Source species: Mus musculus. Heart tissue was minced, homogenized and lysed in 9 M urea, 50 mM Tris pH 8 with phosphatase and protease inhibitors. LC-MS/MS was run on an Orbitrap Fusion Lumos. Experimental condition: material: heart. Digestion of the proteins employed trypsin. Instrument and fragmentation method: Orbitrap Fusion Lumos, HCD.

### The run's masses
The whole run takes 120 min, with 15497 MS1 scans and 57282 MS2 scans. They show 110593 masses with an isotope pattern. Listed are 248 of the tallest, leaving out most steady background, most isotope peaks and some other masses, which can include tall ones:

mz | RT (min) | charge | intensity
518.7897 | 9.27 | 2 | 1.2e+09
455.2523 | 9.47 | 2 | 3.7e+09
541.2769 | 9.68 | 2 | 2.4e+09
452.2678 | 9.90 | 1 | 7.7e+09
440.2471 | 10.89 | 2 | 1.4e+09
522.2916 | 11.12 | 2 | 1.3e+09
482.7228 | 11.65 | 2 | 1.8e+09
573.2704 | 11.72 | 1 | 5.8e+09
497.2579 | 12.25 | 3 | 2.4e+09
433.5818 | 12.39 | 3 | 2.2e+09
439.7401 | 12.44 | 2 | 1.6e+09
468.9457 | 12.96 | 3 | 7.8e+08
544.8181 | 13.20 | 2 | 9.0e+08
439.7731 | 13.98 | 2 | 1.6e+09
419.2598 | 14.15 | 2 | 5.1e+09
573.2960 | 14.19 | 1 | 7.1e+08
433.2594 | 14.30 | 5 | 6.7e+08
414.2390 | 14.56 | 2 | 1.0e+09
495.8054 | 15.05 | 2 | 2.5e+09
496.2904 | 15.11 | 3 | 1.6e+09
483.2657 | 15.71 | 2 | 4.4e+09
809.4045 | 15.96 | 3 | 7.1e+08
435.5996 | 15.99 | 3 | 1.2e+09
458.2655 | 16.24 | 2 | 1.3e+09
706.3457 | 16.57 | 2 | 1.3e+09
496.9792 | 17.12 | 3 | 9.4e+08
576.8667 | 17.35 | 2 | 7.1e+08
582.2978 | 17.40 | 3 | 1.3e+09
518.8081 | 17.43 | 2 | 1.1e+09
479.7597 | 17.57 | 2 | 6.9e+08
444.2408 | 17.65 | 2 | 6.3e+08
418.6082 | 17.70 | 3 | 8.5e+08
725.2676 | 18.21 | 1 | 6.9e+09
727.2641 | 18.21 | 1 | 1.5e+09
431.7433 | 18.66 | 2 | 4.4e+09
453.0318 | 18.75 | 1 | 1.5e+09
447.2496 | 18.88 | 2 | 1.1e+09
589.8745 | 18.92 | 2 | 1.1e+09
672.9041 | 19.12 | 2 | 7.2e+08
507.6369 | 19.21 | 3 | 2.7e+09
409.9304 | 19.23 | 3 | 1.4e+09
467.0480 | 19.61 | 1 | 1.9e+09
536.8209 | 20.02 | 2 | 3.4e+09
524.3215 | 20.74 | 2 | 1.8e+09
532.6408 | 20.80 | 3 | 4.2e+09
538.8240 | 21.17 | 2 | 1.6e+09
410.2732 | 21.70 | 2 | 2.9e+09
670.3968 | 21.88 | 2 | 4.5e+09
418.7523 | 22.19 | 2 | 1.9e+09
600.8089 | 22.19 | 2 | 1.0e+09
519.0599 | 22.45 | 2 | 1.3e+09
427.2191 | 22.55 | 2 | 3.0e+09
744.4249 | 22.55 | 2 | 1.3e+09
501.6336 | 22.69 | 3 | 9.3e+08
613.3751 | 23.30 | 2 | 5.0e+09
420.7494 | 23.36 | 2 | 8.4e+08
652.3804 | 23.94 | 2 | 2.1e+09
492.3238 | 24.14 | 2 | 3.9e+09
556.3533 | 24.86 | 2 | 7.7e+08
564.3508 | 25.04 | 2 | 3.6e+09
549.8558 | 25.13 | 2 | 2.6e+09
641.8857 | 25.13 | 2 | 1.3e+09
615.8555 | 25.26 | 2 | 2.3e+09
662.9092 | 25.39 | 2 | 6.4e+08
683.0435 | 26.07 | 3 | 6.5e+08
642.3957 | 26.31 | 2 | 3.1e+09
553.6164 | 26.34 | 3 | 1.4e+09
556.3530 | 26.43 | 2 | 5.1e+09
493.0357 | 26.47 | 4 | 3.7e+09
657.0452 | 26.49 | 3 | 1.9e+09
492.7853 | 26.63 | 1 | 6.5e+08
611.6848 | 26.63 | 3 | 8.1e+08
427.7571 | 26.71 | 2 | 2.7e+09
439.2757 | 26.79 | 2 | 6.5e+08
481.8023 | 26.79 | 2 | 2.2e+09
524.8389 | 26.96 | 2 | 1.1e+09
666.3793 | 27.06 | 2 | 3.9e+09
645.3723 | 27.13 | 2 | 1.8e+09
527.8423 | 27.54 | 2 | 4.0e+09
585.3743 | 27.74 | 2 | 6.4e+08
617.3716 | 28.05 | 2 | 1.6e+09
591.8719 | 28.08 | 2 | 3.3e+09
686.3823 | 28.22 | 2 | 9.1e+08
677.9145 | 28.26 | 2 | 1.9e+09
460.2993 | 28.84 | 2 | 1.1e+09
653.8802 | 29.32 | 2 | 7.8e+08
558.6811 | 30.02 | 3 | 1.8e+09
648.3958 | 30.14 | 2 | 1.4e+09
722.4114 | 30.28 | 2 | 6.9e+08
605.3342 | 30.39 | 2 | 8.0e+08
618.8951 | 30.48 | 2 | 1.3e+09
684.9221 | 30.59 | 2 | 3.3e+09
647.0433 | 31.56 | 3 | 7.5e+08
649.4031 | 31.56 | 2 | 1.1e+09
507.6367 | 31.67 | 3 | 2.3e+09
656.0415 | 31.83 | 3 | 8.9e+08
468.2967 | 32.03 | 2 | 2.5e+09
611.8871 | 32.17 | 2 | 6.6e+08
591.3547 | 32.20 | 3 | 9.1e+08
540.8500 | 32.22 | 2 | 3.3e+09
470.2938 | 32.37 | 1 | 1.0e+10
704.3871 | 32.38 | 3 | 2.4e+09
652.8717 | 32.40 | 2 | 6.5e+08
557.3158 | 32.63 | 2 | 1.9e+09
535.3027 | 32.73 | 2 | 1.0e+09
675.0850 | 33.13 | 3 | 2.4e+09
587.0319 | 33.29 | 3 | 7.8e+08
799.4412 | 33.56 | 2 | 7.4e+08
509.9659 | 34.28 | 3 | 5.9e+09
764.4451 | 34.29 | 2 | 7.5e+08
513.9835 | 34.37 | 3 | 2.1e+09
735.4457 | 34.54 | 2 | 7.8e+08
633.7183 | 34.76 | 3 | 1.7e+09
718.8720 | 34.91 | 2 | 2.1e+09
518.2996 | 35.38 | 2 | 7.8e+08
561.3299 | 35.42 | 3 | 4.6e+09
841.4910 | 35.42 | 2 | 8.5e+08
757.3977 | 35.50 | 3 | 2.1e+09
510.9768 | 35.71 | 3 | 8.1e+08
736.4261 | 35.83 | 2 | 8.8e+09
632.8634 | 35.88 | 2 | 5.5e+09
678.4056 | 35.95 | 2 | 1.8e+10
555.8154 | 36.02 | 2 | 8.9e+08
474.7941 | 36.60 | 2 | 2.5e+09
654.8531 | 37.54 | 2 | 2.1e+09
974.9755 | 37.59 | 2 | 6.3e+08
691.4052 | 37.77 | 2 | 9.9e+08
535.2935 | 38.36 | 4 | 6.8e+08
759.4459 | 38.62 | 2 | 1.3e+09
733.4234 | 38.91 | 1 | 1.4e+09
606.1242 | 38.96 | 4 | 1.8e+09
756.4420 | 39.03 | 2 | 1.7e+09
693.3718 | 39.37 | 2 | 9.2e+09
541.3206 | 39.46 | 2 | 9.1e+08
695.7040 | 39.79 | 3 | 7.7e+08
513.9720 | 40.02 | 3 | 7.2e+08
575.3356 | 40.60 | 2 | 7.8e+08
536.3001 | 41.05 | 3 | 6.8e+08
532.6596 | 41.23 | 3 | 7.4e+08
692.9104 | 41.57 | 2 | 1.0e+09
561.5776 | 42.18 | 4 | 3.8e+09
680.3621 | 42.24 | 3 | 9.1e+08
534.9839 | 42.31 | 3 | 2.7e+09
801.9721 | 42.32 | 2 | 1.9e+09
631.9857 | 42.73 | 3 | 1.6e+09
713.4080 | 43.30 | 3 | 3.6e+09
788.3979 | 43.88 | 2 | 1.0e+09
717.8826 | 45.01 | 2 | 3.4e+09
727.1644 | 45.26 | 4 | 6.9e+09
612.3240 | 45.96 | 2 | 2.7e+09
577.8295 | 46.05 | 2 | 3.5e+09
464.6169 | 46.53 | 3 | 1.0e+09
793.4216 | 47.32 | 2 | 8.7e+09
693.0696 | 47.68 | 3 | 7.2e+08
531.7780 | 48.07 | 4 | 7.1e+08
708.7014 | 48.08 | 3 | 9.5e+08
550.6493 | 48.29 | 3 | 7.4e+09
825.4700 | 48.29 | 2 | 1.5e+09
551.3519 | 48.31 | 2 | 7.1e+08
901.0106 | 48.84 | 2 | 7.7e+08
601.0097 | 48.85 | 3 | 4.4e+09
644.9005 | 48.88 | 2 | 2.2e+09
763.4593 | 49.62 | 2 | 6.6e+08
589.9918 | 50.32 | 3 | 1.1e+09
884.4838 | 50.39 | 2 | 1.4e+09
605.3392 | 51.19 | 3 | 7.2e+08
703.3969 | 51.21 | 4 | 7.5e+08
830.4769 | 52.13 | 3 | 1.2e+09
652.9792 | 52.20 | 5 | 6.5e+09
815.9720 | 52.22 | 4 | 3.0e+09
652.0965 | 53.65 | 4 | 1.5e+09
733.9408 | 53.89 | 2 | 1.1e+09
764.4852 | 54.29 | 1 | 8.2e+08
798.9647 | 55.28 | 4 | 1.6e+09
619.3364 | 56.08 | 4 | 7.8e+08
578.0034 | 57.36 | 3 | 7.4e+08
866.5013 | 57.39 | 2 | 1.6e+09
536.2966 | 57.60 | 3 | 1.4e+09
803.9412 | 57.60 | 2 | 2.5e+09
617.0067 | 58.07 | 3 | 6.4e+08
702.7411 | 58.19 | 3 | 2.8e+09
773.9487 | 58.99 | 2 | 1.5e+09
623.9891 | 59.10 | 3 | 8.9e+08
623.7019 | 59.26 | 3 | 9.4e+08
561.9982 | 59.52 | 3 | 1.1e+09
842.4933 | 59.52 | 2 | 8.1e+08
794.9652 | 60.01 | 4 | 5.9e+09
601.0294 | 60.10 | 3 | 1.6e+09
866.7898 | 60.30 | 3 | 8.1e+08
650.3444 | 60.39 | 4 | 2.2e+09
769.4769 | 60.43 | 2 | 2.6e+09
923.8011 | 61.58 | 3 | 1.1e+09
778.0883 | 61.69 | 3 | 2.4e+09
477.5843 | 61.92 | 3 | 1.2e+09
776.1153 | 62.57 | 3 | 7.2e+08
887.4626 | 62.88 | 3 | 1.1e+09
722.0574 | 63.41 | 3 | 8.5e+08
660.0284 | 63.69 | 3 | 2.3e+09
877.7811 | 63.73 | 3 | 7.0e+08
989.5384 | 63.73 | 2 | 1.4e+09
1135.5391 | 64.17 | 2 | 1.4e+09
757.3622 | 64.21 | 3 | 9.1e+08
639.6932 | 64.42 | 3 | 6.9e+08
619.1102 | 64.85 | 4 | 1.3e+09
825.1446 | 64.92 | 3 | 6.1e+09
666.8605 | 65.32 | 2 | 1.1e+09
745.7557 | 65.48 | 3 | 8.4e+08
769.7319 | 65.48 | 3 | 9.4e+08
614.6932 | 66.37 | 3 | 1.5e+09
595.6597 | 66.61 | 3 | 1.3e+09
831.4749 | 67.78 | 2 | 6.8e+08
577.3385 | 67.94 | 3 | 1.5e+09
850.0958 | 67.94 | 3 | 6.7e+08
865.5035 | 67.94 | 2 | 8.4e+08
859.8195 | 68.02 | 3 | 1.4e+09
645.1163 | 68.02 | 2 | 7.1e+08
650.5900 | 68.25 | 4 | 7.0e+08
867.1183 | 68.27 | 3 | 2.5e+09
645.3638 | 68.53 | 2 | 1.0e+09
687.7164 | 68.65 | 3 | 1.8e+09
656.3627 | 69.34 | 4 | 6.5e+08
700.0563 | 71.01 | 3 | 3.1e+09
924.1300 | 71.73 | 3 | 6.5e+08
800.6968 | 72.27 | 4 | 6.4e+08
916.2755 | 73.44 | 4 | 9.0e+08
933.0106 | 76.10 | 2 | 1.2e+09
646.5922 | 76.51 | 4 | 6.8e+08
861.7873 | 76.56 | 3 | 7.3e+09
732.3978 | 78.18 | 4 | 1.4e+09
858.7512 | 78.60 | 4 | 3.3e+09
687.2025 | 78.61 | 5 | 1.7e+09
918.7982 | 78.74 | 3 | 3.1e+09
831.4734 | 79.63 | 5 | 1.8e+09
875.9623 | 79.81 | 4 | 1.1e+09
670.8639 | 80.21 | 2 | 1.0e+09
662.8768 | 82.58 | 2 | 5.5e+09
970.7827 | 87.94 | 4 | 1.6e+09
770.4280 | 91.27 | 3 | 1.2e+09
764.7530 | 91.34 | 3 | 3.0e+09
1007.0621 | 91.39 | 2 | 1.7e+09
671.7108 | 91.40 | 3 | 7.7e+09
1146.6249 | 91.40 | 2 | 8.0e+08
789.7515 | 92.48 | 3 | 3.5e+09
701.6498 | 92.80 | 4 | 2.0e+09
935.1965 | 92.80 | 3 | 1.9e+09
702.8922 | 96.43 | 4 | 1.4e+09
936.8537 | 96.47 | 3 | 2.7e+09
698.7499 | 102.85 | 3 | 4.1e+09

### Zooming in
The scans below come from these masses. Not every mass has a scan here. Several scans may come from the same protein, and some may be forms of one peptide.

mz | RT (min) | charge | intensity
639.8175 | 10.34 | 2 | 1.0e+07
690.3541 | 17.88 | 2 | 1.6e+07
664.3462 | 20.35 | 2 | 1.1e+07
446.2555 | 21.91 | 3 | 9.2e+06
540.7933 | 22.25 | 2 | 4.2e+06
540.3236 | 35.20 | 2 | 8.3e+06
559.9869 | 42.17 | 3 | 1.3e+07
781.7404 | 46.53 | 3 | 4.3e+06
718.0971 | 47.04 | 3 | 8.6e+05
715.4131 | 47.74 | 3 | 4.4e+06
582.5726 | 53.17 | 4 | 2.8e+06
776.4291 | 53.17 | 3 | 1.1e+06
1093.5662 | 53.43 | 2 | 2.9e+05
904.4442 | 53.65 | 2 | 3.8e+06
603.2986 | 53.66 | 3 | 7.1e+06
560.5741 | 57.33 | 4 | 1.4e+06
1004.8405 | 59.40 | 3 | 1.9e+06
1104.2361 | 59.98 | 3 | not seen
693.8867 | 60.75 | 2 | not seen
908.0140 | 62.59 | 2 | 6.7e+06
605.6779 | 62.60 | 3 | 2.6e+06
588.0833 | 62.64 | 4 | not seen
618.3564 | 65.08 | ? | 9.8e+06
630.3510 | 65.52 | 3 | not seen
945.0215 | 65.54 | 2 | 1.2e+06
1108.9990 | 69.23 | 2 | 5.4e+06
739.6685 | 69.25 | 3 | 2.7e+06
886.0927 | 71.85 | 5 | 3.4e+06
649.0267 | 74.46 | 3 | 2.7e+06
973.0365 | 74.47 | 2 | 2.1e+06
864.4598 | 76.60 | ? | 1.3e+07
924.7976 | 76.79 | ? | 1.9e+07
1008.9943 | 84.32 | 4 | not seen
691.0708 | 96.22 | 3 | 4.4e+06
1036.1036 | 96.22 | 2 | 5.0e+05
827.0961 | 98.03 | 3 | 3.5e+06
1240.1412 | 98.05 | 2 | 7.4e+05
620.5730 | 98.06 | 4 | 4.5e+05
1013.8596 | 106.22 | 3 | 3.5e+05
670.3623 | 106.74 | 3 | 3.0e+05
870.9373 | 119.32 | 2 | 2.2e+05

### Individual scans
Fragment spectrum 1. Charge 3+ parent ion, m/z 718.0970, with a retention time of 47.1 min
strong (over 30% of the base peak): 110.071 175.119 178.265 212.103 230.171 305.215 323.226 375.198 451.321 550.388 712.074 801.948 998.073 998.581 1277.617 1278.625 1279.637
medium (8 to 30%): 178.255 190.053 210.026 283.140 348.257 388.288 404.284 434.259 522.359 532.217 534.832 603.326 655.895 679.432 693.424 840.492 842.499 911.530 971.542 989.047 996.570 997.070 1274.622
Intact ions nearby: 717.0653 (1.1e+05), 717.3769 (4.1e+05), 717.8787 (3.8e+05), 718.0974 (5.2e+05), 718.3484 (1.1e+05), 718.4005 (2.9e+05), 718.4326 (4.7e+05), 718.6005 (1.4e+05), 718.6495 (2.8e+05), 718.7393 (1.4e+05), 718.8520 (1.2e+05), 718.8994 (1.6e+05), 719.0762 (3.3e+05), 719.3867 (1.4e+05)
Leading candidate: [+304.2071]-EK[+304.2071]TTIEYEVK[+304.2071]
Estimated confidence: 0.99
Peak annotations: y1 +K[+304.2071] = 451.321 | y2 +V = 550.388 | y3 +E = 679.432 | y4 +Y = 842.499 | y5 +E = 971.542 | b1 +[+304.2071]-E = 434.259 | b4++ +K[+304.2071]TT = 534.832 | b6++ +IE = 655.895 | b8++ +YE = 801.948 | tag ion = 305.215

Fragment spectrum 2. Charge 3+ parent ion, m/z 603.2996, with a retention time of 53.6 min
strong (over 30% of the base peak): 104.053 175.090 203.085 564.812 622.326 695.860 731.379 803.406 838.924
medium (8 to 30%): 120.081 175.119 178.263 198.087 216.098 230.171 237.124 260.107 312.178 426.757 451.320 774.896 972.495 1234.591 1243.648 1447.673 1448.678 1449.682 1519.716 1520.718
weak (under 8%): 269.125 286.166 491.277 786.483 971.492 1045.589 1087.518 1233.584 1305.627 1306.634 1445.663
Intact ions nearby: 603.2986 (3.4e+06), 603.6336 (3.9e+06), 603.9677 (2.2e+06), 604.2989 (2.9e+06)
Leading candidate: MAGSAFDFENMK[+304.2071]R
Estimated confidence: 0.99
Peak annotations: y1 +R = 175.119 | y4++ +NMK[+304.2071] = 426.757 | y5++ +E = 491.277 | y6++ +F = 564.812 | y7 +D = 1243.648 | y7++ = 622.326 | y8++ +F = 695.860 | y9++ +A = 731.379 | y10++ +S = 774.896 | y11++ +G = 803.406 | y12++ +A = 838.924 | b2 +MA = 203.085 | b3 +G = 260.107 | a2 = 175.090 | int. AGS-H2O = 198.087 | int. AGS = 216.098 | imm M = 104.053 | imm F = 120.081

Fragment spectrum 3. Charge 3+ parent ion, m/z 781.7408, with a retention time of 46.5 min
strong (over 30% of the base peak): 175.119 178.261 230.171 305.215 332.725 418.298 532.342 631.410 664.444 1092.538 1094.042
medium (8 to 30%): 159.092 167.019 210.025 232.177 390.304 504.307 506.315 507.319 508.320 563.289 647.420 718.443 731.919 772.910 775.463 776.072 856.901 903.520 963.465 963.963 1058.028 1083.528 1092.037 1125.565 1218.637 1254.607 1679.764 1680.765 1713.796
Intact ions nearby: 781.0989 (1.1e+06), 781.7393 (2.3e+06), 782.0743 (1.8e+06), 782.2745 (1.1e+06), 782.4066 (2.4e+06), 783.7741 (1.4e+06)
Leading candidate: [+304.2071]-INVSGQWEGEC[+57.0215]N[+0.9840]GK[+304.2071]R
Estimated confidence: 0.99
Peak annotations: y1 +R = 175.119 | y3 +GK[+304.2071] = 664.444 | y3++ = 332.725 | y7 = 1125.565 | y7++ = 563.289 | y8 +E = 1254.607 | y12++ = 856.901 | y14++ +NV = 963.465 | b1 +[+304.2071]-I = 418.298 | b2 +N = 532.342 | b3 +V = 631.410 | b4 +S = 718.443 | b5 +G = 775.463 | b6 +Q = 903.520 | b8 +WE = 1218.637 | b12 = 1679.764 | y3-NH3 = 647.420 | a1 = 390.304 | imm W = 159.092 | tag ion = 305.215 | y14++ isotope = 963.963 | b12 isotope = 1680.765

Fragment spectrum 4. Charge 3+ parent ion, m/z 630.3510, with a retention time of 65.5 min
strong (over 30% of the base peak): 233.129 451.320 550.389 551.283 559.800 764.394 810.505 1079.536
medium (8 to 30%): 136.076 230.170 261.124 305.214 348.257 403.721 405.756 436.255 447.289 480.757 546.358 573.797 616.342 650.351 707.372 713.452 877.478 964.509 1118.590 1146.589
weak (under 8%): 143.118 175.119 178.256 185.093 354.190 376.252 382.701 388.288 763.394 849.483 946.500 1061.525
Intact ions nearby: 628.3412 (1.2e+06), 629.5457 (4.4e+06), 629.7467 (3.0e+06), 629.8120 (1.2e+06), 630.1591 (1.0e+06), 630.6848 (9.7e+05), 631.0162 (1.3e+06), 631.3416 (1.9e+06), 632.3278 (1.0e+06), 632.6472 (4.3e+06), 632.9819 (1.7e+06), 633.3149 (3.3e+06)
Leading candidate: [+304.2071]-MDVGGLSDPYVK[+304.2071]
Estimated confidence: 0.99
Peak annotations: y1 +K[+304.2071] = 451.320 | y2 +V = 550.389 | y3 +Y = 713.452 | y4 +P = 810.505 | y4++ = 405.756 | b1 +[+304.2071]-M = 436.255 | b2 +D = 551.283 | b3 +V = 650.351 | b4 +G = 707.372 | b5 +G = 764.394 | b6 +L = 877.478 | b7 +S = 964.509 | b8 +D = 1079.536 | b7-H2O = 946.500 | b8-H2O = 1061.525 | a6 = 849.483 | int. PY-CO = 233.129 | int. PY = 261.124 | imm Y = 136.076 | tag ion = 305.214

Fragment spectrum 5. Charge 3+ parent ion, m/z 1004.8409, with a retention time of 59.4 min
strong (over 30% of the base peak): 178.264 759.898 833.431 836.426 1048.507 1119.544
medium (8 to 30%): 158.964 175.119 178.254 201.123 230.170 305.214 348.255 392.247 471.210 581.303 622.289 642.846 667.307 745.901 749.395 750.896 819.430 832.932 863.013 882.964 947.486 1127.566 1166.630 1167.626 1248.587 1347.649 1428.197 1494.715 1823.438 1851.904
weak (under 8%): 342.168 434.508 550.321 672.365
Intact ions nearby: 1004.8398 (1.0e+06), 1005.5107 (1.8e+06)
Leading candidate: [+304.2071]-SC[+57.0215]DK[+304.2071]GQSFFVEAPDSPATAAYR
Estimated confidence: 0.99
Peak annotations: y1 +R = 175.119 | y5 = 581.303 | y7 +PA = 749.395 | y8 +S = 836.426 | y10 +PD = 1048.507 | y11 +A = 1119.544 | y12 +E = 1248.587 | y13 +V = 1347.649 | y14 +F = 1494.715 | b1 +[+304.2071]-S = 392.247 | b3 +C[+57.0215]D = 667.307 | b6++ +K[+304.2071]GQ = 642.846 | b8++ +SF = 759.898 | b9++ +F = 833.431 | b10++ +V = 882.964 | b11++ +E = 947.486 | b8-H2O++ = 750.896 | tag ion = 305.214

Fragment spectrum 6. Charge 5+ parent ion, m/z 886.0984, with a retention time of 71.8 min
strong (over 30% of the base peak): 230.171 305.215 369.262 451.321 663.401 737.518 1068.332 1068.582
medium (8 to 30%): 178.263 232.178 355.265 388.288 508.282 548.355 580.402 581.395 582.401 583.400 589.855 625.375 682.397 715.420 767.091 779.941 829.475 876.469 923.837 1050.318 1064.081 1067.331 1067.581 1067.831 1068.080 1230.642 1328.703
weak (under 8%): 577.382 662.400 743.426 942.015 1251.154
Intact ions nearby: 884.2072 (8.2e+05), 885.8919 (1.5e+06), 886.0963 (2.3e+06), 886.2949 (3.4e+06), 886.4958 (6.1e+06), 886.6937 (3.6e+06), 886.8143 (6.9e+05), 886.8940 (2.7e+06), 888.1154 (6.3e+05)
Leading candidate: [+304.2071]-K[+304.2071]PSAGEAGGWSDK[+304.2071]DLEDIVEGGGYK[+304.2071]PDK[+304.2071]
Estimated confidence: 0.90
Peak annotations: y1 +K[+304.2071] = 451.321 | y3 +PD = 663.401 | y4++ +K[+304.2071] = 548.355 | y8++ = 715.420 | y9++ +E = 779.941 | y10++ +V = 829.475 | y27+++ = 1230.642 | b1 +[+304.2071]-K[+304.2071] = 737.518 | b1++ = 369.262 | b6++ = 589.855 | b7++ +A = 625.375 | b9++ +GG = 682.397 | b12++ +WSD = 876.469 | b14+++ +K[+304.2071]D = 767.091 | b17++ +LED = 1328.703 | b18+++ +I = 923.837 | tag ion = 305.215

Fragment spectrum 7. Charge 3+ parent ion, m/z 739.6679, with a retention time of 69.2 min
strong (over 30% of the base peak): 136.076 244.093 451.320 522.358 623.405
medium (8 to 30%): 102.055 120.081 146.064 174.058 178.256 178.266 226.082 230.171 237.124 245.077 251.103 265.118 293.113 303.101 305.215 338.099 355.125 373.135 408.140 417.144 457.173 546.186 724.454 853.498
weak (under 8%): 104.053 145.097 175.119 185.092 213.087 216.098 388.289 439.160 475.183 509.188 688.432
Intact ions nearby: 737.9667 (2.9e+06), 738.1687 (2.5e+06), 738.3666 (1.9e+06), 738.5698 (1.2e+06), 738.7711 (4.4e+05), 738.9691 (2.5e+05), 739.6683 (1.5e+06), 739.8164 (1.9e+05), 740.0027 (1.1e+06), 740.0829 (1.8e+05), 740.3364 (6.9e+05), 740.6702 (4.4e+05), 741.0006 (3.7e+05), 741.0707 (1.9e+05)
Leading candidate: [+42.0106]-MENEFTYEDYETTAK[+304.2071]
Estimated confidence: 0.99
Peak annotations: y1 +K[+304.2071] = 451.320 | y2 +A = 522.358 | y3 +T = 623.405 | y4 +T = 724.454 | y5 +E = 853.498 | b1 +[+42.0106]-M = 174.058 | b2 +E = 303.101 | b3 +N = 417.144 | b4 +E = 546.186 | a1 = 146.064 | int. EN-CO = 216.098 | int. EN-H2O = 226.082 | int. TY-CO = 237.124 | int. EN = 244.093 | int. ED = 245.077 | int. TY = 265.118 | int. YE = 293.113 | int. ENE-H2O = 355.125 | int. ENE = 373.135 | int. YED = 408.140 | int. TYED = 509.188 | imm E = 102.055 | imm M = 104.053 | imm F = 120.081 | imm Y = 136.076 | tag ion = 305.215

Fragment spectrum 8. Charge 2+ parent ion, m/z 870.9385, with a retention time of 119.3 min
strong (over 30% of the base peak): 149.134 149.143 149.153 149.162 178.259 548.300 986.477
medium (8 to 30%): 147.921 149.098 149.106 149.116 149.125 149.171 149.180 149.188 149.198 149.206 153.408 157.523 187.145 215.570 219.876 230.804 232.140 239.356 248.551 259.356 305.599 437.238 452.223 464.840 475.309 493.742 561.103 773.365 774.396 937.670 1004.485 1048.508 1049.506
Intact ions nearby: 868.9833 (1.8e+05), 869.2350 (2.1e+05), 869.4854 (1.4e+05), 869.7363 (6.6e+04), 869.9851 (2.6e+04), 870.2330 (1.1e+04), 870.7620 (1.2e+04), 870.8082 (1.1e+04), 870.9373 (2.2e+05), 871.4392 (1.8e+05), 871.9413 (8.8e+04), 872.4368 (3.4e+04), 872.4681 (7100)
Leading candidate: no reliable match

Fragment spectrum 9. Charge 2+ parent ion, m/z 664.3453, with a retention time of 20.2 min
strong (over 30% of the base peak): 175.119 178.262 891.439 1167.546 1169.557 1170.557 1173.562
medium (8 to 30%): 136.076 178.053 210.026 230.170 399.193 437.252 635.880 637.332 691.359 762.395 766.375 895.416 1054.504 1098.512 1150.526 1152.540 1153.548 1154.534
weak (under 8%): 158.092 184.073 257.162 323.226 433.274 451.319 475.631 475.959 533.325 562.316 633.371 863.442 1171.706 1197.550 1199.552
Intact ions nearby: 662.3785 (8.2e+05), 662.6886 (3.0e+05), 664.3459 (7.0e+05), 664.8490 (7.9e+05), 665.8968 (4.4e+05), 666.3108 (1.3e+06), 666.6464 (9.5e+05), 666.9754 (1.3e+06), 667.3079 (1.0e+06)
Leading candidate: [+304.2071]-QEEAEYVR
Estimated confidence: 0.99
Peak annotations: y1 +R = 175.119 | y3 +YV = 437.252 | y5 +AE = 637.332 | y6 +E = 766.375 | y7 +E = 895.416 | b1 +[+304.2071]-Q = 433.274 | b2 +E = 562.316 | b3 +E = 691.359 | b4 +A = 762.395 | b5 +E = 891.439 | b6 +Y = 1054.504 | y1-NH3 = 158.092 | y2-NH3 = 257.162 | a5 = 863.442 | imm Y = 136.076

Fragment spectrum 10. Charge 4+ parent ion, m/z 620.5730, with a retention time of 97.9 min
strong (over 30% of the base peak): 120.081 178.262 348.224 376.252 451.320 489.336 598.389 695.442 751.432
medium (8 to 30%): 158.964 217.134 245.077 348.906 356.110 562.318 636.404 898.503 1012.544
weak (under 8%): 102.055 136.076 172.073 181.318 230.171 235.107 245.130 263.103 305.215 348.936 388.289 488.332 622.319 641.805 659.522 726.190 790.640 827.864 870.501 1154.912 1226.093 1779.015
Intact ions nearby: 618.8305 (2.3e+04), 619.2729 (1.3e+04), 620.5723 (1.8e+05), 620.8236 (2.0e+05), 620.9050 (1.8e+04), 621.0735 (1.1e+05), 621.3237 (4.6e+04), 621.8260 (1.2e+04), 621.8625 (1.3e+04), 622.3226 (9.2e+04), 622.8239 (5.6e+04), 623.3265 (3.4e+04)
Leading candidate: [+304.2071]-ALFDFNGNDEEDLPFK[+304.2071]
Estimated confidence: 0.99
Peak annotations: y1 +K[+304.2071] = 451.320 | y2 +F = 598.389 | y3 +P = 695.442 | y3++ = 348.224 | b1 +[+304.2071]-A = 376.252 | b2 +L = 489.336 | b3 +F = 636.404 | b4 +D = 751.432 | b5 +F = 898.503 | b6 +N = 1012.544 | a5 = 870.501 | int. NG = 172.073 | int. PF-CO = 217.134 | int. FD-CO = 235.107 | int. DE = 245.077 | int. PF = 245.130 | int. FD = 263.103 | imm E = 102.055 | imm F = 120.081 | tag ion = 305.215

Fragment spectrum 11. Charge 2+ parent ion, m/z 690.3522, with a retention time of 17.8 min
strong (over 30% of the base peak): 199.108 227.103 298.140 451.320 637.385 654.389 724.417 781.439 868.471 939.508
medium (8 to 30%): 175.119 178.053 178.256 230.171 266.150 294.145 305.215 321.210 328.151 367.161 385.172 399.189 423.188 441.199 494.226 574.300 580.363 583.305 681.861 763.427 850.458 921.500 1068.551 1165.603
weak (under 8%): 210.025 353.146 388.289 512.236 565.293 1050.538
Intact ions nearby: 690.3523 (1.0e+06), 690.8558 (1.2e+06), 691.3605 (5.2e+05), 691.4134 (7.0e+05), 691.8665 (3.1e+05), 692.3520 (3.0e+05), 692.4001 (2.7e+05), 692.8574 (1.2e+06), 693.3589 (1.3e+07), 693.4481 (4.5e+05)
Leading candidate: [+42.0106]-ATPEASGSGEK[+304.2071]
Estimated confidence: 0.99
Peak annotations: y1 +K[+304.2071] = 451.320 | y2 +E = 580.363 | y3 +G = 637.385 | y4 +S = 724.417 | y5 +G = 781.439 | y6 +S = 868.471 | y7 +A = 939.508 | y8 +E = 1068.551 | y9 +P = 1165.603 | y9++ = 583.305 | b4 = 441.199 | b5 +A = 512.236 | y5-H2O = 763.427 | y6-H2O = 850.458 | y7-H2O = 921.500 | y8-H2O = 1050.538 | y9-H2O++ = 574.300 | b3-H2O = 294.145 | b4-H2O = 423.188 | b5-H2O = 494.226 | int. TP = 199.108 | int. PE = 227.103 | int. PEA = 298.140 | int. TPE = 328.151 | int. PEAS = 385.172 | int. TPEA = 399.189 | tag ion = 305.215

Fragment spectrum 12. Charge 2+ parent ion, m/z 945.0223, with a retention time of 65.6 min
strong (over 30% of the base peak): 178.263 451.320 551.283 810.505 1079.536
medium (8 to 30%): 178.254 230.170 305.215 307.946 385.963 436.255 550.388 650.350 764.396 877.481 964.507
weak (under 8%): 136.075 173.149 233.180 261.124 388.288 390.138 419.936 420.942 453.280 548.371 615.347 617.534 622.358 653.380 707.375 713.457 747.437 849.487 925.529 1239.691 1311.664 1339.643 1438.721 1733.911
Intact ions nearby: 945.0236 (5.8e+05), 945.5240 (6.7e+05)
Same neutral mass as scan 4, at another charge and at about the same time. Recurring here: that scan's b5, b6, b7, b8, y1, y2, y3 and y4.
Leading candidate: [+304.2071]-MDVGGLSDPYVK[+304.2071]
Estimated confidence: 0.99
Peak annotations: y1 +K[+304.2071] = 451.320 | y2 +V = 550.388 | y3 +Y = 713.457 | y4 +P = 810.505 | y5 +D = 925.529 | y9 = 1239.691 | b1 +[+304.2071]-M = 436.255 | b2 +D = 551.283 | b3 +V = 650.350 | b4 +G = 707.375 | b5 +G = 764.396 | b6 +L = 877.481 | b7 +S = 964.507 | b8 +D = 1079.536 | b10 +PY = 1339.643 | b11 +V = 1438.721 | a3 = 622.358 | a6 = 849.487 | a10 = 1311.664 | int. PY = 261.124 | imm Y = 136.075 | tag ion = 305.215

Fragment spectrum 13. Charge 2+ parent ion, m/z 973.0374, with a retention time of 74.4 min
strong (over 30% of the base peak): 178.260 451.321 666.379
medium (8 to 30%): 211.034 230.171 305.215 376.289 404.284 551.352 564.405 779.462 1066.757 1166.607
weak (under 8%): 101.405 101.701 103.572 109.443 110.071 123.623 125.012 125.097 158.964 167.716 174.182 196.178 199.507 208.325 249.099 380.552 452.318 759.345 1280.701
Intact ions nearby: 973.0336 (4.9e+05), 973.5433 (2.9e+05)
Leading candidate: [+304.2071]-VFDIPSEEC[+57.0215]IK[+304.2071]
Estimated confidence: 0.99
Peak annotations: y1 +K[+304.2071] = 451.321 | y2 +I = 564.405 | y7 = 1166.607 | b1 +[+304.2071]-V = 404.284 | b2 +F = 551.352 | b3 +D = 666.379 | b4 +I = 779.462 | a1 = 376.289 | tag ion = 305.215

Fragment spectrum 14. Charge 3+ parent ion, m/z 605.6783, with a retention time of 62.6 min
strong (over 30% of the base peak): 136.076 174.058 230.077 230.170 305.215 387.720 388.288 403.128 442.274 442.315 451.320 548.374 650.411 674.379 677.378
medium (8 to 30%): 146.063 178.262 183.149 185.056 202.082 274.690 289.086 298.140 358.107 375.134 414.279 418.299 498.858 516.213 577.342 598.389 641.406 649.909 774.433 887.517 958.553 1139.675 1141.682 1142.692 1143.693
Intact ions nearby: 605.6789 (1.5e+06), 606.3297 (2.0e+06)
Leading candidate: [+42.0106]-MDNLSDTLK[+304.2071]K[+304.2071]
Estimated confidence: 0.99
Peak annotations: y1 +K[+304.2071] = 451.320 | y2++ +K[+304.2071] = 442.315 | y3++ +L = 498.858 | y6++ +SDT = 650.411 | b1 +[+42.0106]-M = 174.058 | b2 +D = 289.086 | b3 +N = 403.128 | b4 +L = 516.213 | y6-H2O++ = 641.406 | a1 = 146.063 | a3 = 375.134 | tag ion = 305.215

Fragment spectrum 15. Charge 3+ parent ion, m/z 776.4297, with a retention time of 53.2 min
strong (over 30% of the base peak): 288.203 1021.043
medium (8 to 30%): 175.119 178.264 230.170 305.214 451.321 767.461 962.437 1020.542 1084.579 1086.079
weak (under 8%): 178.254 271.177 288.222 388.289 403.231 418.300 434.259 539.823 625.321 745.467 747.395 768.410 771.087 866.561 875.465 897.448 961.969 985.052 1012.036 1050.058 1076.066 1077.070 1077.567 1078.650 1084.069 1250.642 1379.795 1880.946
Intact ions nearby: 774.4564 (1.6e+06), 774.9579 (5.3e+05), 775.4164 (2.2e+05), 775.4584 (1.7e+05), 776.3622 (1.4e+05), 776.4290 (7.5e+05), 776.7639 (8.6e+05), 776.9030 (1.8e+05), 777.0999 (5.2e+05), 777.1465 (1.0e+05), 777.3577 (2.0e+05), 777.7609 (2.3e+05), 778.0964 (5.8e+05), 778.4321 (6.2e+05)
Leading candidate: [+304.2071]-EK[+304.2071]PDMSRFPVEDIR
Estimated confidence: 0.99
Peak annotations: y1 +R = 175.119 | y2 +I = 288.203 | y3 +D = 403.231 | y7 = 875.465 | y10++ +MSR = 625.321 | b1 +[+304.2071]-E = 434.259 | b2 +K[+304.2071] = 866.561 | b4 +PD = 1078.650 | b4++ = 539.823 | b12++ = 1020.542 | y2-NH3 = 271.177 | b12-NH3++ = 1012.036 | tag ion = 305.214 | b12++ isotope = 1021.043

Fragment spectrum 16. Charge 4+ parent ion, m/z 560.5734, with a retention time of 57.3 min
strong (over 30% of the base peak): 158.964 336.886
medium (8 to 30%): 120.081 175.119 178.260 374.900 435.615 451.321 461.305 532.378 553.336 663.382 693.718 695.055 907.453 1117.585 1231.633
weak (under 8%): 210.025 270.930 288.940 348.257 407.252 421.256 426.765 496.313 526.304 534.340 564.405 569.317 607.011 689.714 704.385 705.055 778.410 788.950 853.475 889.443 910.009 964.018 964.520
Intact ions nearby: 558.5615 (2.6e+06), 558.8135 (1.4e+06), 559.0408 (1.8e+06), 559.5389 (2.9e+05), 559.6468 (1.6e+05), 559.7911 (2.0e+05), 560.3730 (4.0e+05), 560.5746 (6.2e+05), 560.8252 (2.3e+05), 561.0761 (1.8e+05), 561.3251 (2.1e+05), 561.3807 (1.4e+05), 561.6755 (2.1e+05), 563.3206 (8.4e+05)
Leading candidate: [+304.2071]-RK[+304.2071]DNPIEDELVFR
Estimated confidence: 0.99
Peak annotations: y1 +R = 175.119 | y3 +VF = 421.256 | y4 +L = 534.340 | y5 +E = 663.382 | y6 +D = 778.410 | y7 +E = 907.453 | y9 +PI = 1117.585 | y10 +N = 1231.633 | b3+++ +[+304.2071]-RK[+304.2071]D = 336.886 | b4+++ +N = 374.900 | b5+++ +P = 407.252 | b8++ +IED = 788.950 | b8+++ = 526.304 | b9++ +E = 853.475 | b9+++ = 569.317 | b10++ +L = 910.009 | b10+++ = 607.011 | y7-H2O = 889.443 | b3-NH3++ = 496.313 | b4-NH3++ = 553.336 | imm F = 120.081

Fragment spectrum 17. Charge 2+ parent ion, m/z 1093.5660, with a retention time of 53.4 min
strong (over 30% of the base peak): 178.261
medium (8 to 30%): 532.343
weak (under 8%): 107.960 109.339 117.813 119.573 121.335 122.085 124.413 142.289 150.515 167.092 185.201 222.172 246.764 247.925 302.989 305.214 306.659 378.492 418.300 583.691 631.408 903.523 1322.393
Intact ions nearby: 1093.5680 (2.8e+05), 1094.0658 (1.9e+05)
Relative to scan 3, the neutral mass is about 157.08 Da lighter. Shared peaks include that scan's b1, b2, b3 and b6.
Leading candidate: [+304.2071]-INVSGQWEGEC[+57.0215]NGK[+304.2071]
Estimated confidence: 0.90
Peak annotations: b1 +[+304.2071]-I = 418.300 | b2 +N = 532.343 | b3 +V = 631.408 | b6 +SGQ = 903.523 | tag ion = 305.214

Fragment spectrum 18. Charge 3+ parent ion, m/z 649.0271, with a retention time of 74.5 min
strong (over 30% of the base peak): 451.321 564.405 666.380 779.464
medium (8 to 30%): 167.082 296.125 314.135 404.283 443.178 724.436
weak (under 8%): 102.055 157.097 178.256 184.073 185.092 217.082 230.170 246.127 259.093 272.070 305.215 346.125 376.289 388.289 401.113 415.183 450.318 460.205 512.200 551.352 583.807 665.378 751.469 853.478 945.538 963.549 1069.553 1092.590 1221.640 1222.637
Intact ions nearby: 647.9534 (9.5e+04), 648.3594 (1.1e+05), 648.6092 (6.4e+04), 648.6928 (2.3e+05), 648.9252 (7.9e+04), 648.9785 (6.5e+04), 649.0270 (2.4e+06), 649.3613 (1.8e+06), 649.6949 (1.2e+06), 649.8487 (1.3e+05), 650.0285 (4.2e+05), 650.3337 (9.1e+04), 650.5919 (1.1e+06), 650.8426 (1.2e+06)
The same neutral mass as scan 13, in a different charge state and at about the same time. The peaks in common include that scan's b1, b2, b3, b4, y1 and y2.
Leading candidate: [+304.2071]-VFDIPSEEC[+57.0215]IK[+304.2071]
Estimated confidence: 0.99
Peak annotations: y1 +K[+304.2071] = 451.321 | y2 +I = 564.405 | y3 +C[+57.0215] = 724.436 | y4 +E = 853.478 | y6 +SE = 1069.553 | y7++ +P = 583.807 | b1 +[+304.2071]-V = 404.283 | b2 +F = 551.352 | b3 +D = 666.380 | b4 +I = 779.464 | b6 +PS = 963.549 | b7 +E = 1092.590 | b8 +E = 1221.640 | b6-H2O = 945.538 | a1 = 376.289 | a4 = 751.469 | int. PS-CO = 157.097 | int. PS-H2O = 167.082 | int. PS = 185.092 | int. SE = 217.082 | int. EE = 259.093 | int. PSE-H2O = 296.125 | int. PSE = 314.135 | int. SEE = 346.125 | int. PSEE = 443.178 | imm E = 102.055 | tag ion = 305.215 | b8 isotope = 1222.637

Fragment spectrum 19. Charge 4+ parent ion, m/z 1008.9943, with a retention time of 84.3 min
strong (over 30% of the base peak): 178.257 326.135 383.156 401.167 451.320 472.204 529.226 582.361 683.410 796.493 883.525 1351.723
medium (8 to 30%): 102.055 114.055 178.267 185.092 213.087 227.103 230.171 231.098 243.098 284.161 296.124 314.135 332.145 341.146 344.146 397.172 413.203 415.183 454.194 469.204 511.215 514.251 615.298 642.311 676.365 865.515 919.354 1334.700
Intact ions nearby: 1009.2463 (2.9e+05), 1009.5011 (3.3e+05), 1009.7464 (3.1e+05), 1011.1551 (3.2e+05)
Leading candidate: [+42.0106]-AETGAGISETVTETTVTETTVTETTEPENQSLTMK[+304.2071]
Estimated confidence: 0.90
Peak annotations: y1 +K[+304.2071] = 451.320 | y2 +M = 582.361 | y3 +T = 683.410 | y4 +L = 796.493 | y5 +S = 883.525 | y9 = 1351.723 | y9++ = 676.365 | b1 +[+42.0106]-A = 114.055 | b2 +E = 243.098 | b3 +T = 344.146 | b4 +G = 401.167 | b5 +A = 472.204 | b6 +G = 529.226 | b7 +I = 642.311 | y5-H2O = 865.515 | y9-NH3 = 1334.700 | b3-H2O = 326.135 | b4-H2O = 383.156 | b5-H2O = 454.194 | b6-H2O = 511.215 | int. ET-H2O = 213.087 | int. EP = 227.103 | int. ET = 231.098 | int. TET-H2O = 314.135 | int. TET = 332.145 | int. PEN = 341.146 | int. PENQ = 469.204 | imm E = 102.055

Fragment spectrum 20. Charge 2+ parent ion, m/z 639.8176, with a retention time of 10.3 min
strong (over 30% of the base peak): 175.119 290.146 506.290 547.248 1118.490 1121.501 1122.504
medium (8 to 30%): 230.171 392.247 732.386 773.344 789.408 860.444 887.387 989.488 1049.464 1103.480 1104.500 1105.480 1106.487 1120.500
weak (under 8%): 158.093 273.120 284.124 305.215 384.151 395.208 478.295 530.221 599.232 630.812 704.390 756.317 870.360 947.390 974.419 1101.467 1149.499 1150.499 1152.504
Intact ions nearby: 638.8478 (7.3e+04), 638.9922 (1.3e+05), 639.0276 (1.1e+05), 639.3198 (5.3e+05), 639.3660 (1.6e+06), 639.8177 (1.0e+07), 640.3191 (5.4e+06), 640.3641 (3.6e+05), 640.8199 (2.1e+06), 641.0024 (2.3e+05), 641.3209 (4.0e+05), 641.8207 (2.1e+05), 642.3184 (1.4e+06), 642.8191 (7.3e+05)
Leading candidate: [+304.2071]-SNPEGAEDR
Estimated confidence: 0.99
Peak annotations: y1 +R = 175.119 | y2 +D = 290.146 | y5 +GAE = 547.248 | y7 +PE = 773.344 | y8 +N = 887.387 | b1 +[+304.2071]-S = 392.247 | b2 +N = 506.290 | b4 +PE = 732.386 | b5 +G = 789.408 | b6 +A = 860.444 | b7 +E = 989.488 | y1-NH3 = 158.093 | y2-NH3 = 273.120 | y5-NH3 = 530.221 | y7-NH3 = 756.317 | y8-NH3 = 870.360 | a2 = 478.295 | a4 = 704.390 | precursor-H2O++ = 630.812 | int. PEG = 284.124 | int. PEGAED = 599.232 | tag ion = 305.215

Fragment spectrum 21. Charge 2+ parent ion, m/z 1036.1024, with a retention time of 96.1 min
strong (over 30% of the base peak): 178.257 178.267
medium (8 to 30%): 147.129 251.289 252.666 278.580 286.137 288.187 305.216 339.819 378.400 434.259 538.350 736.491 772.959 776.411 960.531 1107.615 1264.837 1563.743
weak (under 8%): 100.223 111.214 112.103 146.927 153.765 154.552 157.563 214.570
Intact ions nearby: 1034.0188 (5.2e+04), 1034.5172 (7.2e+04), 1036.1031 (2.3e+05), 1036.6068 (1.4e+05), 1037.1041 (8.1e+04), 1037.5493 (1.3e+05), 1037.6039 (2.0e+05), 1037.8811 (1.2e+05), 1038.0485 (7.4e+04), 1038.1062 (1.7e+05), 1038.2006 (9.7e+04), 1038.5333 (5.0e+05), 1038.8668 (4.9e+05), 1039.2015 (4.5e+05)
Leading candidate: [+304.2071]-EVQDLAFLDVVSK[+304.2071]
Estimated confidence: 0.99
Peak annotations: y2 +SK[+304.2071] = 538.350 | y4 +VV = 736.491 | b1 +[+304.2071]-E = 434.259 | b4 +VQD = 776.411 | b6 +LA = 960.531 | b7 +F = 1107.615 | tag ion = 305.216

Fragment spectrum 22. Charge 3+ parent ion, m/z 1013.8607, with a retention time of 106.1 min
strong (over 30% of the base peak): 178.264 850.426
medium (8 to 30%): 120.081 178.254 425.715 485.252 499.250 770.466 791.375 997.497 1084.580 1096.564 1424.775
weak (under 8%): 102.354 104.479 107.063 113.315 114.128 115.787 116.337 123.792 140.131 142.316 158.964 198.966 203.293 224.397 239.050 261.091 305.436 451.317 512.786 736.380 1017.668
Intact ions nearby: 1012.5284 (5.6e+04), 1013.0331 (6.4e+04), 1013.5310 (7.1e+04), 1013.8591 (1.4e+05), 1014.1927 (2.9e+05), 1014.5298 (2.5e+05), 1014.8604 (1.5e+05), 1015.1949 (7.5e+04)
Leading candidate: [+304.2071]-TSNENFVLMEFPIEAQDHVLVFR
Estimated confidence: 0.90
Peak annotations: y6 = 770.466 | y9 +AQD = 1084.580 | b4 = 736.380 | b5 +N = 850.426 | b6 +F = 997.497 | b7 +V = 1096.564 | imm F = 120.081

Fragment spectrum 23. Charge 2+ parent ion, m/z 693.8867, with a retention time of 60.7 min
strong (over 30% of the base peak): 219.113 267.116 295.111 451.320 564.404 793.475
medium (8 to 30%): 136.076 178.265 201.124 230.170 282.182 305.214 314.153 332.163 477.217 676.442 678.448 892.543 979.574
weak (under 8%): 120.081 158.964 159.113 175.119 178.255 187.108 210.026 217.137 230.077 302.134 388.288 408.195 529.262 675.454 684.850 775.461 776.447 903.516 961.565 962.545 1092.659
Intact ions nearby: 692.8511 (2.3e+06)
Leading candidate: YMLSVDNLK[+304.2071]
Estimated confidence: 0.99
Peak annotations: y1 +K[+304.2071] = 451.320 | y2 +L = 564.404 | y3 +N = 678.448 | y4 +D = 793.475 | y5 +V = 892.543 | y6 +S = 979.574 | y7 +L = 1092.659 | b2 +YM = 295.111 | b3 +L = 408.195 | y4-H2O = 775.461 | y4-NH3 = 776.447 | y6-H2O = 961.565 | y6-NH3 = 962.545 | b4-H2O = 477.217 | a2 = 267.116 | int. SV-CO = 159.113 | int. SV = 187.108 | int. LS = 201.124 | int. DN = 230.077 | int. SVD = 302.134 | int. MLS-H2O = 314.153 | int. MLS = 332.163 | imm Y = 136.076 | tag ion = 305.214

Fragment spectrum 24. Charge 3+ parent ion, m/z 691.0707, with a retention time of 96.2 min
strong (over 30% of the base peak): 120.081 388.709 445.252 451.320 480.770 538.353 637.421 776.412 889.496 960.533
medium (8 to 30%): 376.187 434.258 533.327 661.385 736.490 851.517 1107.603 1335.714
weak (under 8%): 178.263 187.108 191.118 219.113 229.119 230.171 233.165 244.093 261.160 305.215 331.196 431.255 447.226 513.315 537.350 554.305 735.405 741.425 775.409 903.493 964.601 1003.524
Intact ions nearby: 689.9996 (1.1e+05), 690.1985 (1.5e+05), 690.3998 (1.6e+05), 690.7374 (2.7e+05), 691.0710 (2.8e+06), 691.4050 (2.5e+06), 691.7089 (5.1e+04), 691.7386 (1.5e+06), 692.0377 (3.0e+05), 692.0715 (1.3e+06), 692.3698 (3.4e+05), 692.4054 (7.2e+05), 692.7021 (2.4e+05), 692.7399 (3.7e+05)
Same neutral mass as scan 21, in a different charge state and at about the same time. The peaks in common include that scan's b1, b4, b6, b7, y2 and y4.
Leading candidate: [+304.2071]-EVQDLAFLDVVSK[+304.2071]
Estimated confidence: 0.99
Peak annotations: y1 +K[+304.2071] = 451.320 | y2 +S = 538.353 | y3 +V = 637.421 | y4 +V = 736.490 | y5 +D = 851.517 | y6 +L = 964.601 | b1 +[+304.2071]-E = 434.258 | b2 +V = 533.327 | b3 +Q = 661.385 | b4 +D = 776.412 | b5 +L = 889.496 | b6 +A = 960.533 | b7 +F = 1107.603 | b9 +LD = 1335.714 | int. VS = 187.108 | int. AF-CO = 191.118 | int. AF = 219.113 | int. DL = 229.119 | int. FL-CO = 233.165 | int. QD = 244.093 | int. FL = 261.160 | int. FLD = 376.187 | int. DLAF = 447.226 | imm F = 120.081 | tag ion = 305.215

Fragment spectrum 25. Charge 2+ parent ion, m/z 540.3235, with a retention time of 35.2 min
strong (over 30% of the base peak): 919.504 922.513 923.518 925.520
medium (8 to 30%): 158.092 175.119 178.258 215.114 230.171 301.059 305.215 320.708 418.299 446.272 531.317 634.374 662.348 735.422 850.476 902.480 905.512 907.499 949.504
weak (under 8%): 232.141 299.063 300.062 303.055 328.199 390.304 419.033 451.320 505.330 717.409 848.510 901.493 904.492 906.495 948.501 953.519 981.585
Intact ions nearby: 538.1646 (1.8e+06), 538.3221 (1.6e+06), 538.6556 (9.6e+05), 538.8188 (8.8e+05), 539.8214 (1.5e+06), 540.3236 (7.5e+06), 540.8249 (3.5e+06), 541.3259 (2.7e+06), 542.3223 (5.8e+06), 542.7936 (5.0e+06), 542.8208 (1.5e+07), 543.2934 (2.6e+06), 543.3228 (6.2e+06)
Leading candidate: [+304.2071]-LSETLGR
Estimated confidence: 0.99
Peak annotations: y1 +R = 175.119 | y2 +G = 232.141 | y4 +TL = 446.272 | y6 +SE = 662.348 | b1 +[+304.2071]-L = 418.299 | b2 +S = 505.330 | b3 +E = 634.374 | b4 +T = 735.422 | b5 +L = 848.510 | y1-NH3 = 158.092 | y2-NH3 = 215.114 | y3-NH3 = 328.199 | b4-H2O = 717.409 | a1 = 390.304 | precursor-H2O++ = 531.317 | tag ion = 305.215

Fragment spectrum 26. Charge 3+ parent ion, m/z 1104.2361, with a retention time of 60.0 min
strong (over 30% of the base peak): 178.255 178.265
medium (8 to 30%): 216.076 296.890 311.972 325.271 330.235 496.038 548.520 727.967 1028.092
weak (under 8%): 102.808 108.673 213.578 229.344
Leading candidate: no reliable match

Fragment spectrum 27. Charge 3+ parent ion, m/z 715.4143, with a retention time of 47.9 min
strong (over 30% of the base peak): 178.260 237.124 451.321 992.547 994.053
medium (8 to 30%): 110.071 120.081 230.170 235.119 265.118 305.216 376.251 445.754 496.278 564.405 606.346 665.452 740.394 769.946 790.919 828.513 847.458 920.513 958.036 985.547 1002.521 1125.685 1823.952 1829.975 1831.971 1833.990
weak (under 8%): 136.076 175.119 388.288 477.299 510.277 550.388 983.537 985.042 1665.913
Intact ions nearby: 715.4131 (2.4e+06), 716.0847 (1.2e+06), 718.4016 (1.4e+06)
Leading candidate: [+304.2071]-ATEQREPSLYTIK[+304.2071]
Estimated confidence: 0.99
Peak annotations: y1 +K[+304.2071] = 451.321 | y2 +I = 564.405 | y3 +T = 665.452 | y4 +Y = 828.513 | y7 +PSL = 1125.685 | y10++ +QRE = 769.946 | b1 +[+304.2071]-A = 376.251 | b2 +T = 477.299 | b3 +E = 606.346 | b5++ +QR = 445.754 | b6++ +E = 510.277 | b10++ = 740.394 | b11++ +T = 790.919 | b12++ +I = 847.458 | b6-NH3 = 1002.521 | imm Y = 136.076 | tag ion = 305.216

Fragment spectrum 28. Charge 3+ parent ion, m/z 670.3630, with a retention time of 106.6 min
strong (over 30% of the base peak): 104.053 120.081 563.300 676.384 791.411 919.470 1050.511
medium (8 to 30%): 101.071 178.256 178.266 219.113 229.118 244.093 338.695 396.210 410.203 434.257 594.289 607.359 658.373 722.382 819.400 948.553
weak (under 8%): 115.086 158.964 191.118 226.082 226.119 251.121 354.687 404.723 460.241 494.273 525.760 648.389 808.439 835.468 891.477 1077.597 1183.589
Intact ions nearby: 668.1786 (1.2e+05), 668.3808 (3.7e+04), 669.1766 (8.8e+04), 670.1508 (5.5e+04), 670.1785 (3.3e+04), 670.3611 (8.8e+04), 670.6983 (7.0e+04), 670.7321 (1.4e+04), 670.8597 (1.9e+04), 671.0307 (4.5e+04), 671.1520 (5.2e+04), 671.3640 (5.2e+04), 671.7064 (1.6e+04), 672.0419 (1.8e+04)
Leading candidate: [+304.2071]-EC[+57.0215]PQLELLDLAFTR
Estimated confidence: 0.99
Peak annotations: y4 = 494.273 | y5 +L = 607.359 | y6 +D = 722.382 | y7 +L = 835.468 | y8 +L = 948.553 | y9 +E = 1077.597 | b1 +[+304.2071]-E = 434.257 | b2 +C[+57.0215] = 594.289 | b4 +PQ = 819.400 | imm Q = 101.071 | imm F = 120.081

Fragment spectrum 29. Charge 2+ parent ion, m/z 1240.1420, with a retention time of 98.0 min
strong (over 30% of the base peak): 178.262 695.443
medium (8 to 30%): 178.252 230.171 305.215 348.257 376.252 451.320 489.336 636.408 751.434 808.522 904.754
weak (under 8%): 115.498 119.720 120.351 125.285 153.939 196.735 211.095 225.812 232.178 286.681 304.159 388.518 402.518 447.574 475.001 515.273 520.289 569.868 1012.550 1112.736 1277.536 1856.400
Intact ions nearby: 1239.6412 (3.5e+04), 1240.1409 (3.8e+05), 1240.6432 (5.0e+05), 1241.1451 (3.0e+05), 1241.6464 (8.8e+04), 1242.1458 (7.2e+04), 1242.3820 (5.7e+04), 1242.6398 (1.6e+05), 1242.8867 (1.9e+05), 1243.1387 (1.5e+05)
Same neutral mass as scan 10, in a different charge state and at about the same time. Shared peaks include that scan's b1, b2, b3, b4, b6, y1 and y3.
Leading candidate: [+304.2071]-ALFDFNGNDEEDLPFK[+304.2071]
Estimated confidence: 0.99
Peak annotations: y1 +K[+304.2071] = 451.320 | y3 +PF = 695.443 | y4 +L = 808.522 | b1 +[+304.2071]-A = 376.252 | b2 +L = 489.336 | b3 +F = 636.408 | b4 +D = 751.434 | b6 +FN = 1012.550 | a1 = 348.257 | tag ion = 305.215

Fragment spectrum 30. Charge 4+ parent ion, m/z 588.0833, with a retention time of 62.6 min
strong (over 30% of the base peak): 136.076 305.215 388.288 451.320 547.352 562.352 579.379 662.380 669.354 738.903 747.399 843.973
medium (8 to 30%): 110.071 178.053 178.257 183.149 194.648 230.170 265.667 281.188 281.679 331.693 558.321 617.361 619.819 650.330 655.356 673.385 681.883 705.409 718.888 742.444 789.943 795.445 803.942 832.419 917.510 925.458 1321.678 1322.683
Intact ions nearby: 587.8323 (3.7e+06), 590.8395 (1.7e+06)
Leading candidate: [+304.2071]-SPAVTLNERFTSYQK[+304.2071]
Estimated confidence: 0.99
Peak annotations: y1 +K[+304.2071] = 451.320 | y2 +Q = 579.379 | y3 +Y = 742.444 | y7++ = 617.361 | y8++ +E = 681.883 | y9++ +N = 738.903 | y10++ +L = 795.445 | y2-NH3 = 562.352 | y2-NH3++ = 281.679 | imm Y = 136.076

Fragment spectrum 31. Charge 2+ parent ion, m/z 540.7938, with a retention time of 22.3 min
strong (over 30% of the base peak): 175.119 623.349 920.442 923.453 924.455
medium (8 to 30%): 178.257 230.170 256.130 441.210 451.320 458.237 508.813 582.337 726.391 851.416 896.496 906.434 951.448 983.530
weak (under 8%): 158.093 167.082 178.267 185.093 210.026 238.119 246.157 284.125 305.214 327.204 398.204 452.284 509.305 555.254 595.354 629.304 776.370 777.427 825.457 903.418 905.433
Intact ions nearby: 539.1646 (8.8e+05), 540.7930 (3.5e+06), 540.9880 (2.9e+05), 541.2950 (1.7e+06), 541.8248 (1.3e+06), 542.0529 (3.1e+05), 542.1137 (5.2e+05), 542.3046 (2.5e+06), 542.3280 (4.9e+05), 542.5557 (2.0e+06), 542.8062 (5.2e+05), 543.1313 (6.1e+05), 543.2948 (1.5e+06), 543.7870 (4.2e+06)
Leading candidate: [+304.2071]-FGNPGER
Estimated confidence: 0.99
Peak annotations: y1 +R = 175.119 | y4 +PGE = 458.237 | y6 +GN = 629.304 | b1 +[+304.2071]-F = 452.284 | b2 +G = 509.305 | b3 +N = 623.349 | b5 +PG = 777.427 | y1-NH3 = 158.093 | y4-NH3 = 441.210 | y5-NH3 = 555.254 | a3 = 595.354 | int. PGE = 284.125 | tag ion = 305.214

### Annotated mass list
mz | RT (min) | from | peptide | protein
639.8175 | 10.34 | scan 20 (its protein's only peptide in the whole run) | [+304.2071]-SNPEGAEDR | Babam1 (rests on one peptide)
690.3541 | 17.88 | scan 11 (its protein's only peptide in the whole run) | [+42.0106]-ATPEASGSGEK[+304.2071] | Cyb5b (rests on one peptide)
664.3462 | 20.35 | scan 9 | [+304.2071]-QEEAEYVR | Crk
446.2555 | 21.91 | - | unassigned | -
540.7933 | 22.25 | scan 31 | [+304.2071]-FGNPGER | Ddx17
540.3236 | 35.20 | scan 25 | [+304.2071]-LSETLGR | Lims1
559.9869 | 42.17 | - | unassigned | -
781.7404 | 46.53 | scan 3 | [+304.2071]-INVSGQWEGEC[+57.0215]N[+0.9840]GK[+304.2071]R | Crk
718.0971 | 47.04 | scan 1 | [+304.2071]-EK[+304.2071]TTIEYEVK[+304.2071] | Pecam1
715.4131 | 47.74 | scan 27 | [+304.2071]-ATEQREPSLYTIK[+304.2071] | Copz2
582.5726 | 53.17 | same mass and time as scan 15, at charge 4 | [+304.2071]-EK[+304.2071]PDMSRFPVEDIR | Guf1
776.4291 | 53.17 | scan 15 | [+304.2071]-EK[+304.2071]PDMSRFPVEDIR | Guf1
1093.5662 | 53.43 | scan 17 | [+304.2071]-INVSGQWEGEC[+57.0215]NGK[+304.2071] | Crk
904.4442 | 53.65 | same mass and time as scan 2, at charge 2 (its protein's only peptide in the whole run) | MAGSAFDFENMK[+304.2071]R | Gdi1 (rests on one peptide)
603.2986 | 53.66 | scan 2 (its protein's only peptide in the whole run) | MAGSAFDFENMK[+304.2071]R | Gdi1 (rests on one peptide)
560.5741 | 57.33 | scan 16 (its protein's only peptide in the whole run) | [+304.2071]-RK[+304.2071]DNPIEDELVFR | Trim3 (rests on one peptide)
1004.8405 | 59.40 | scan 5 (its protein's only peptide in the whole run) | [+304.2071]-SC[+57.0215]DK[+304.2071]GQSFFVEAPDSPATAAYR | Nubp1 (rests on one peptide)
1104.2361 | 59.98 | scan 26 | unassigned | -
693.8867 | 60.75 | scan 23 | YMLSVDNLK[+304.2071] | Dnm1
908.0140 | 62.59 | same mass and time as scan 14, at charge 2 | [+42.0106]-MDNLSDTLK[+304.2071]K[+304.2071] | Rap1gds1
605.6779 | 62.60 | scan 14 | [+42.0106]-MDNLSDTLK[+304.2071]K[+304.2071] | Rap1gds1
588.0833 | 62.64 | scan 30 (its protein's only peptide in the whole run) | [+304.2071]-SPAVTLNERFTSYQK[+304.2071] | Bclaf1 (rests on one peptide)
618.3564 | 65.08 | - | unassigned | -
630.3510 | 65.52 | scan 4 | [+304.2071]-MDVGGLSDPYVK[+304.2071] | Syt1 (or a close relative)
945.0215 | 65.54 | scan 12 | [+304.2071]-MDVGGLSDPYVK[+304.2071] | Syt1 (or a close relative)
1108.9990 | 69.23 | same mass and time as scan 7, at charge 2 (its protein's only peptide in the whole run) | [+42.0106]-MENEFTYEDYETTAK[+304.2071] | Pnp (rests on one peptide)
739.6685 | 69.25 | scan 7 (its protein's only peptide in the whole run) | [+42.0106]-MENEFTYEDYETTAK[+304.2071] | Pnp (rests on one peptide)
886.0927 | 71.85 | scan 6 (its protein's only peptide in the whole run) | [+304.2071]-K[+304.2071]PSAGEAGGWSDK[+304.2071]DLEDIVEGGGYK[+304.2071]PDK[+304.2071] | Cd99l2 (rests on one peptide)
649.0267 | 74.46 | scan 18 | [+304.2071]-VFDIPSEEC[+57.0215]IK[+304.2071] | Guf1
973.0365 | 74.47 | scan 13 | [+304.2071]-VFDIPSEEC[+57.0215]IK[+304.2071] | Guf1
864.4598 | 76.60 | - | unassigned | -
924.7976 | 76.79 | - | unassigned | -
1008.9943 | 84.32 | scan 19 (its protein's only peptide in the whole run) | [+42.0106]-AETGAGISETVTETTVTETTVTETTEPENQSLTMK[+304.2071] | Ppp1r11 (rests on one peptide)
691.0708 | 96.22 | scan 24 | [+304.2071]-EVQDLAFLDVVSK[+304.2071] | Rap1gds1
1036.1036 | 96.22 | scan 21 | [+304.2071]-EVQDLAFLDVVSK[+304.2071] | Rap1gds1
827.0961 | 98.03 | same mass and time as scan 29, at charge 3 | [+304.2071]-ALFDFNGNDEEDLPFK[+304.2071] | Crk
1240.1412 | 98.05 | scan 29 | [+304.2071]-ALFDFNGNDEEDLPFK[+304.2071] | Crk
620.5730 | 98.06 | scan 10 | [+304.2071]-ALFDFNGNDEEDLPFK[+304.2071] | Crk
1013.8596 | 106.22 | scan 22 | [+304.2071]-TSNENFVLMEFPIEAQDHVLVFR | Pecam1
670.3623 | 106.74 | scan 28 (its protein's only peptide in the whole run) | [+304.2071]-EC[+57.0215]PQLELLDLAFTR | Cd180 (rests on one peptide)
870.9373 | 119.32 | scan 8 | unassigned | -

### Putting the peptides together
- Scans 1 and 22: 2 peptides of Platelet endothelial cell adhesion molecule (Pecam1, Q08481). These scans cover residues 107-116 and 172-194 of its 727 residues.
- Scans 3, 9, 10, 17 and 29: 4 peptides of Adapter molecule crk (Crk, Q64010). These scans cover residues 131-154 and 269-283 of its 304 residues.
- Scans 13, 15 and 18: 2 peptides of Translation factor Guf1, mitochondrial (Guf1, Q8C3X4). These scans cover residues 38-51 and 195-205 of its 651 residues.
- Scans 14, 21 and 24: 2 peptides of Rap1 GTPase-GDP dissociation stimulator 1 (Rap1gds1, E9Q912). These scans cover residues 1-10 and 571-583 of its 607 residues.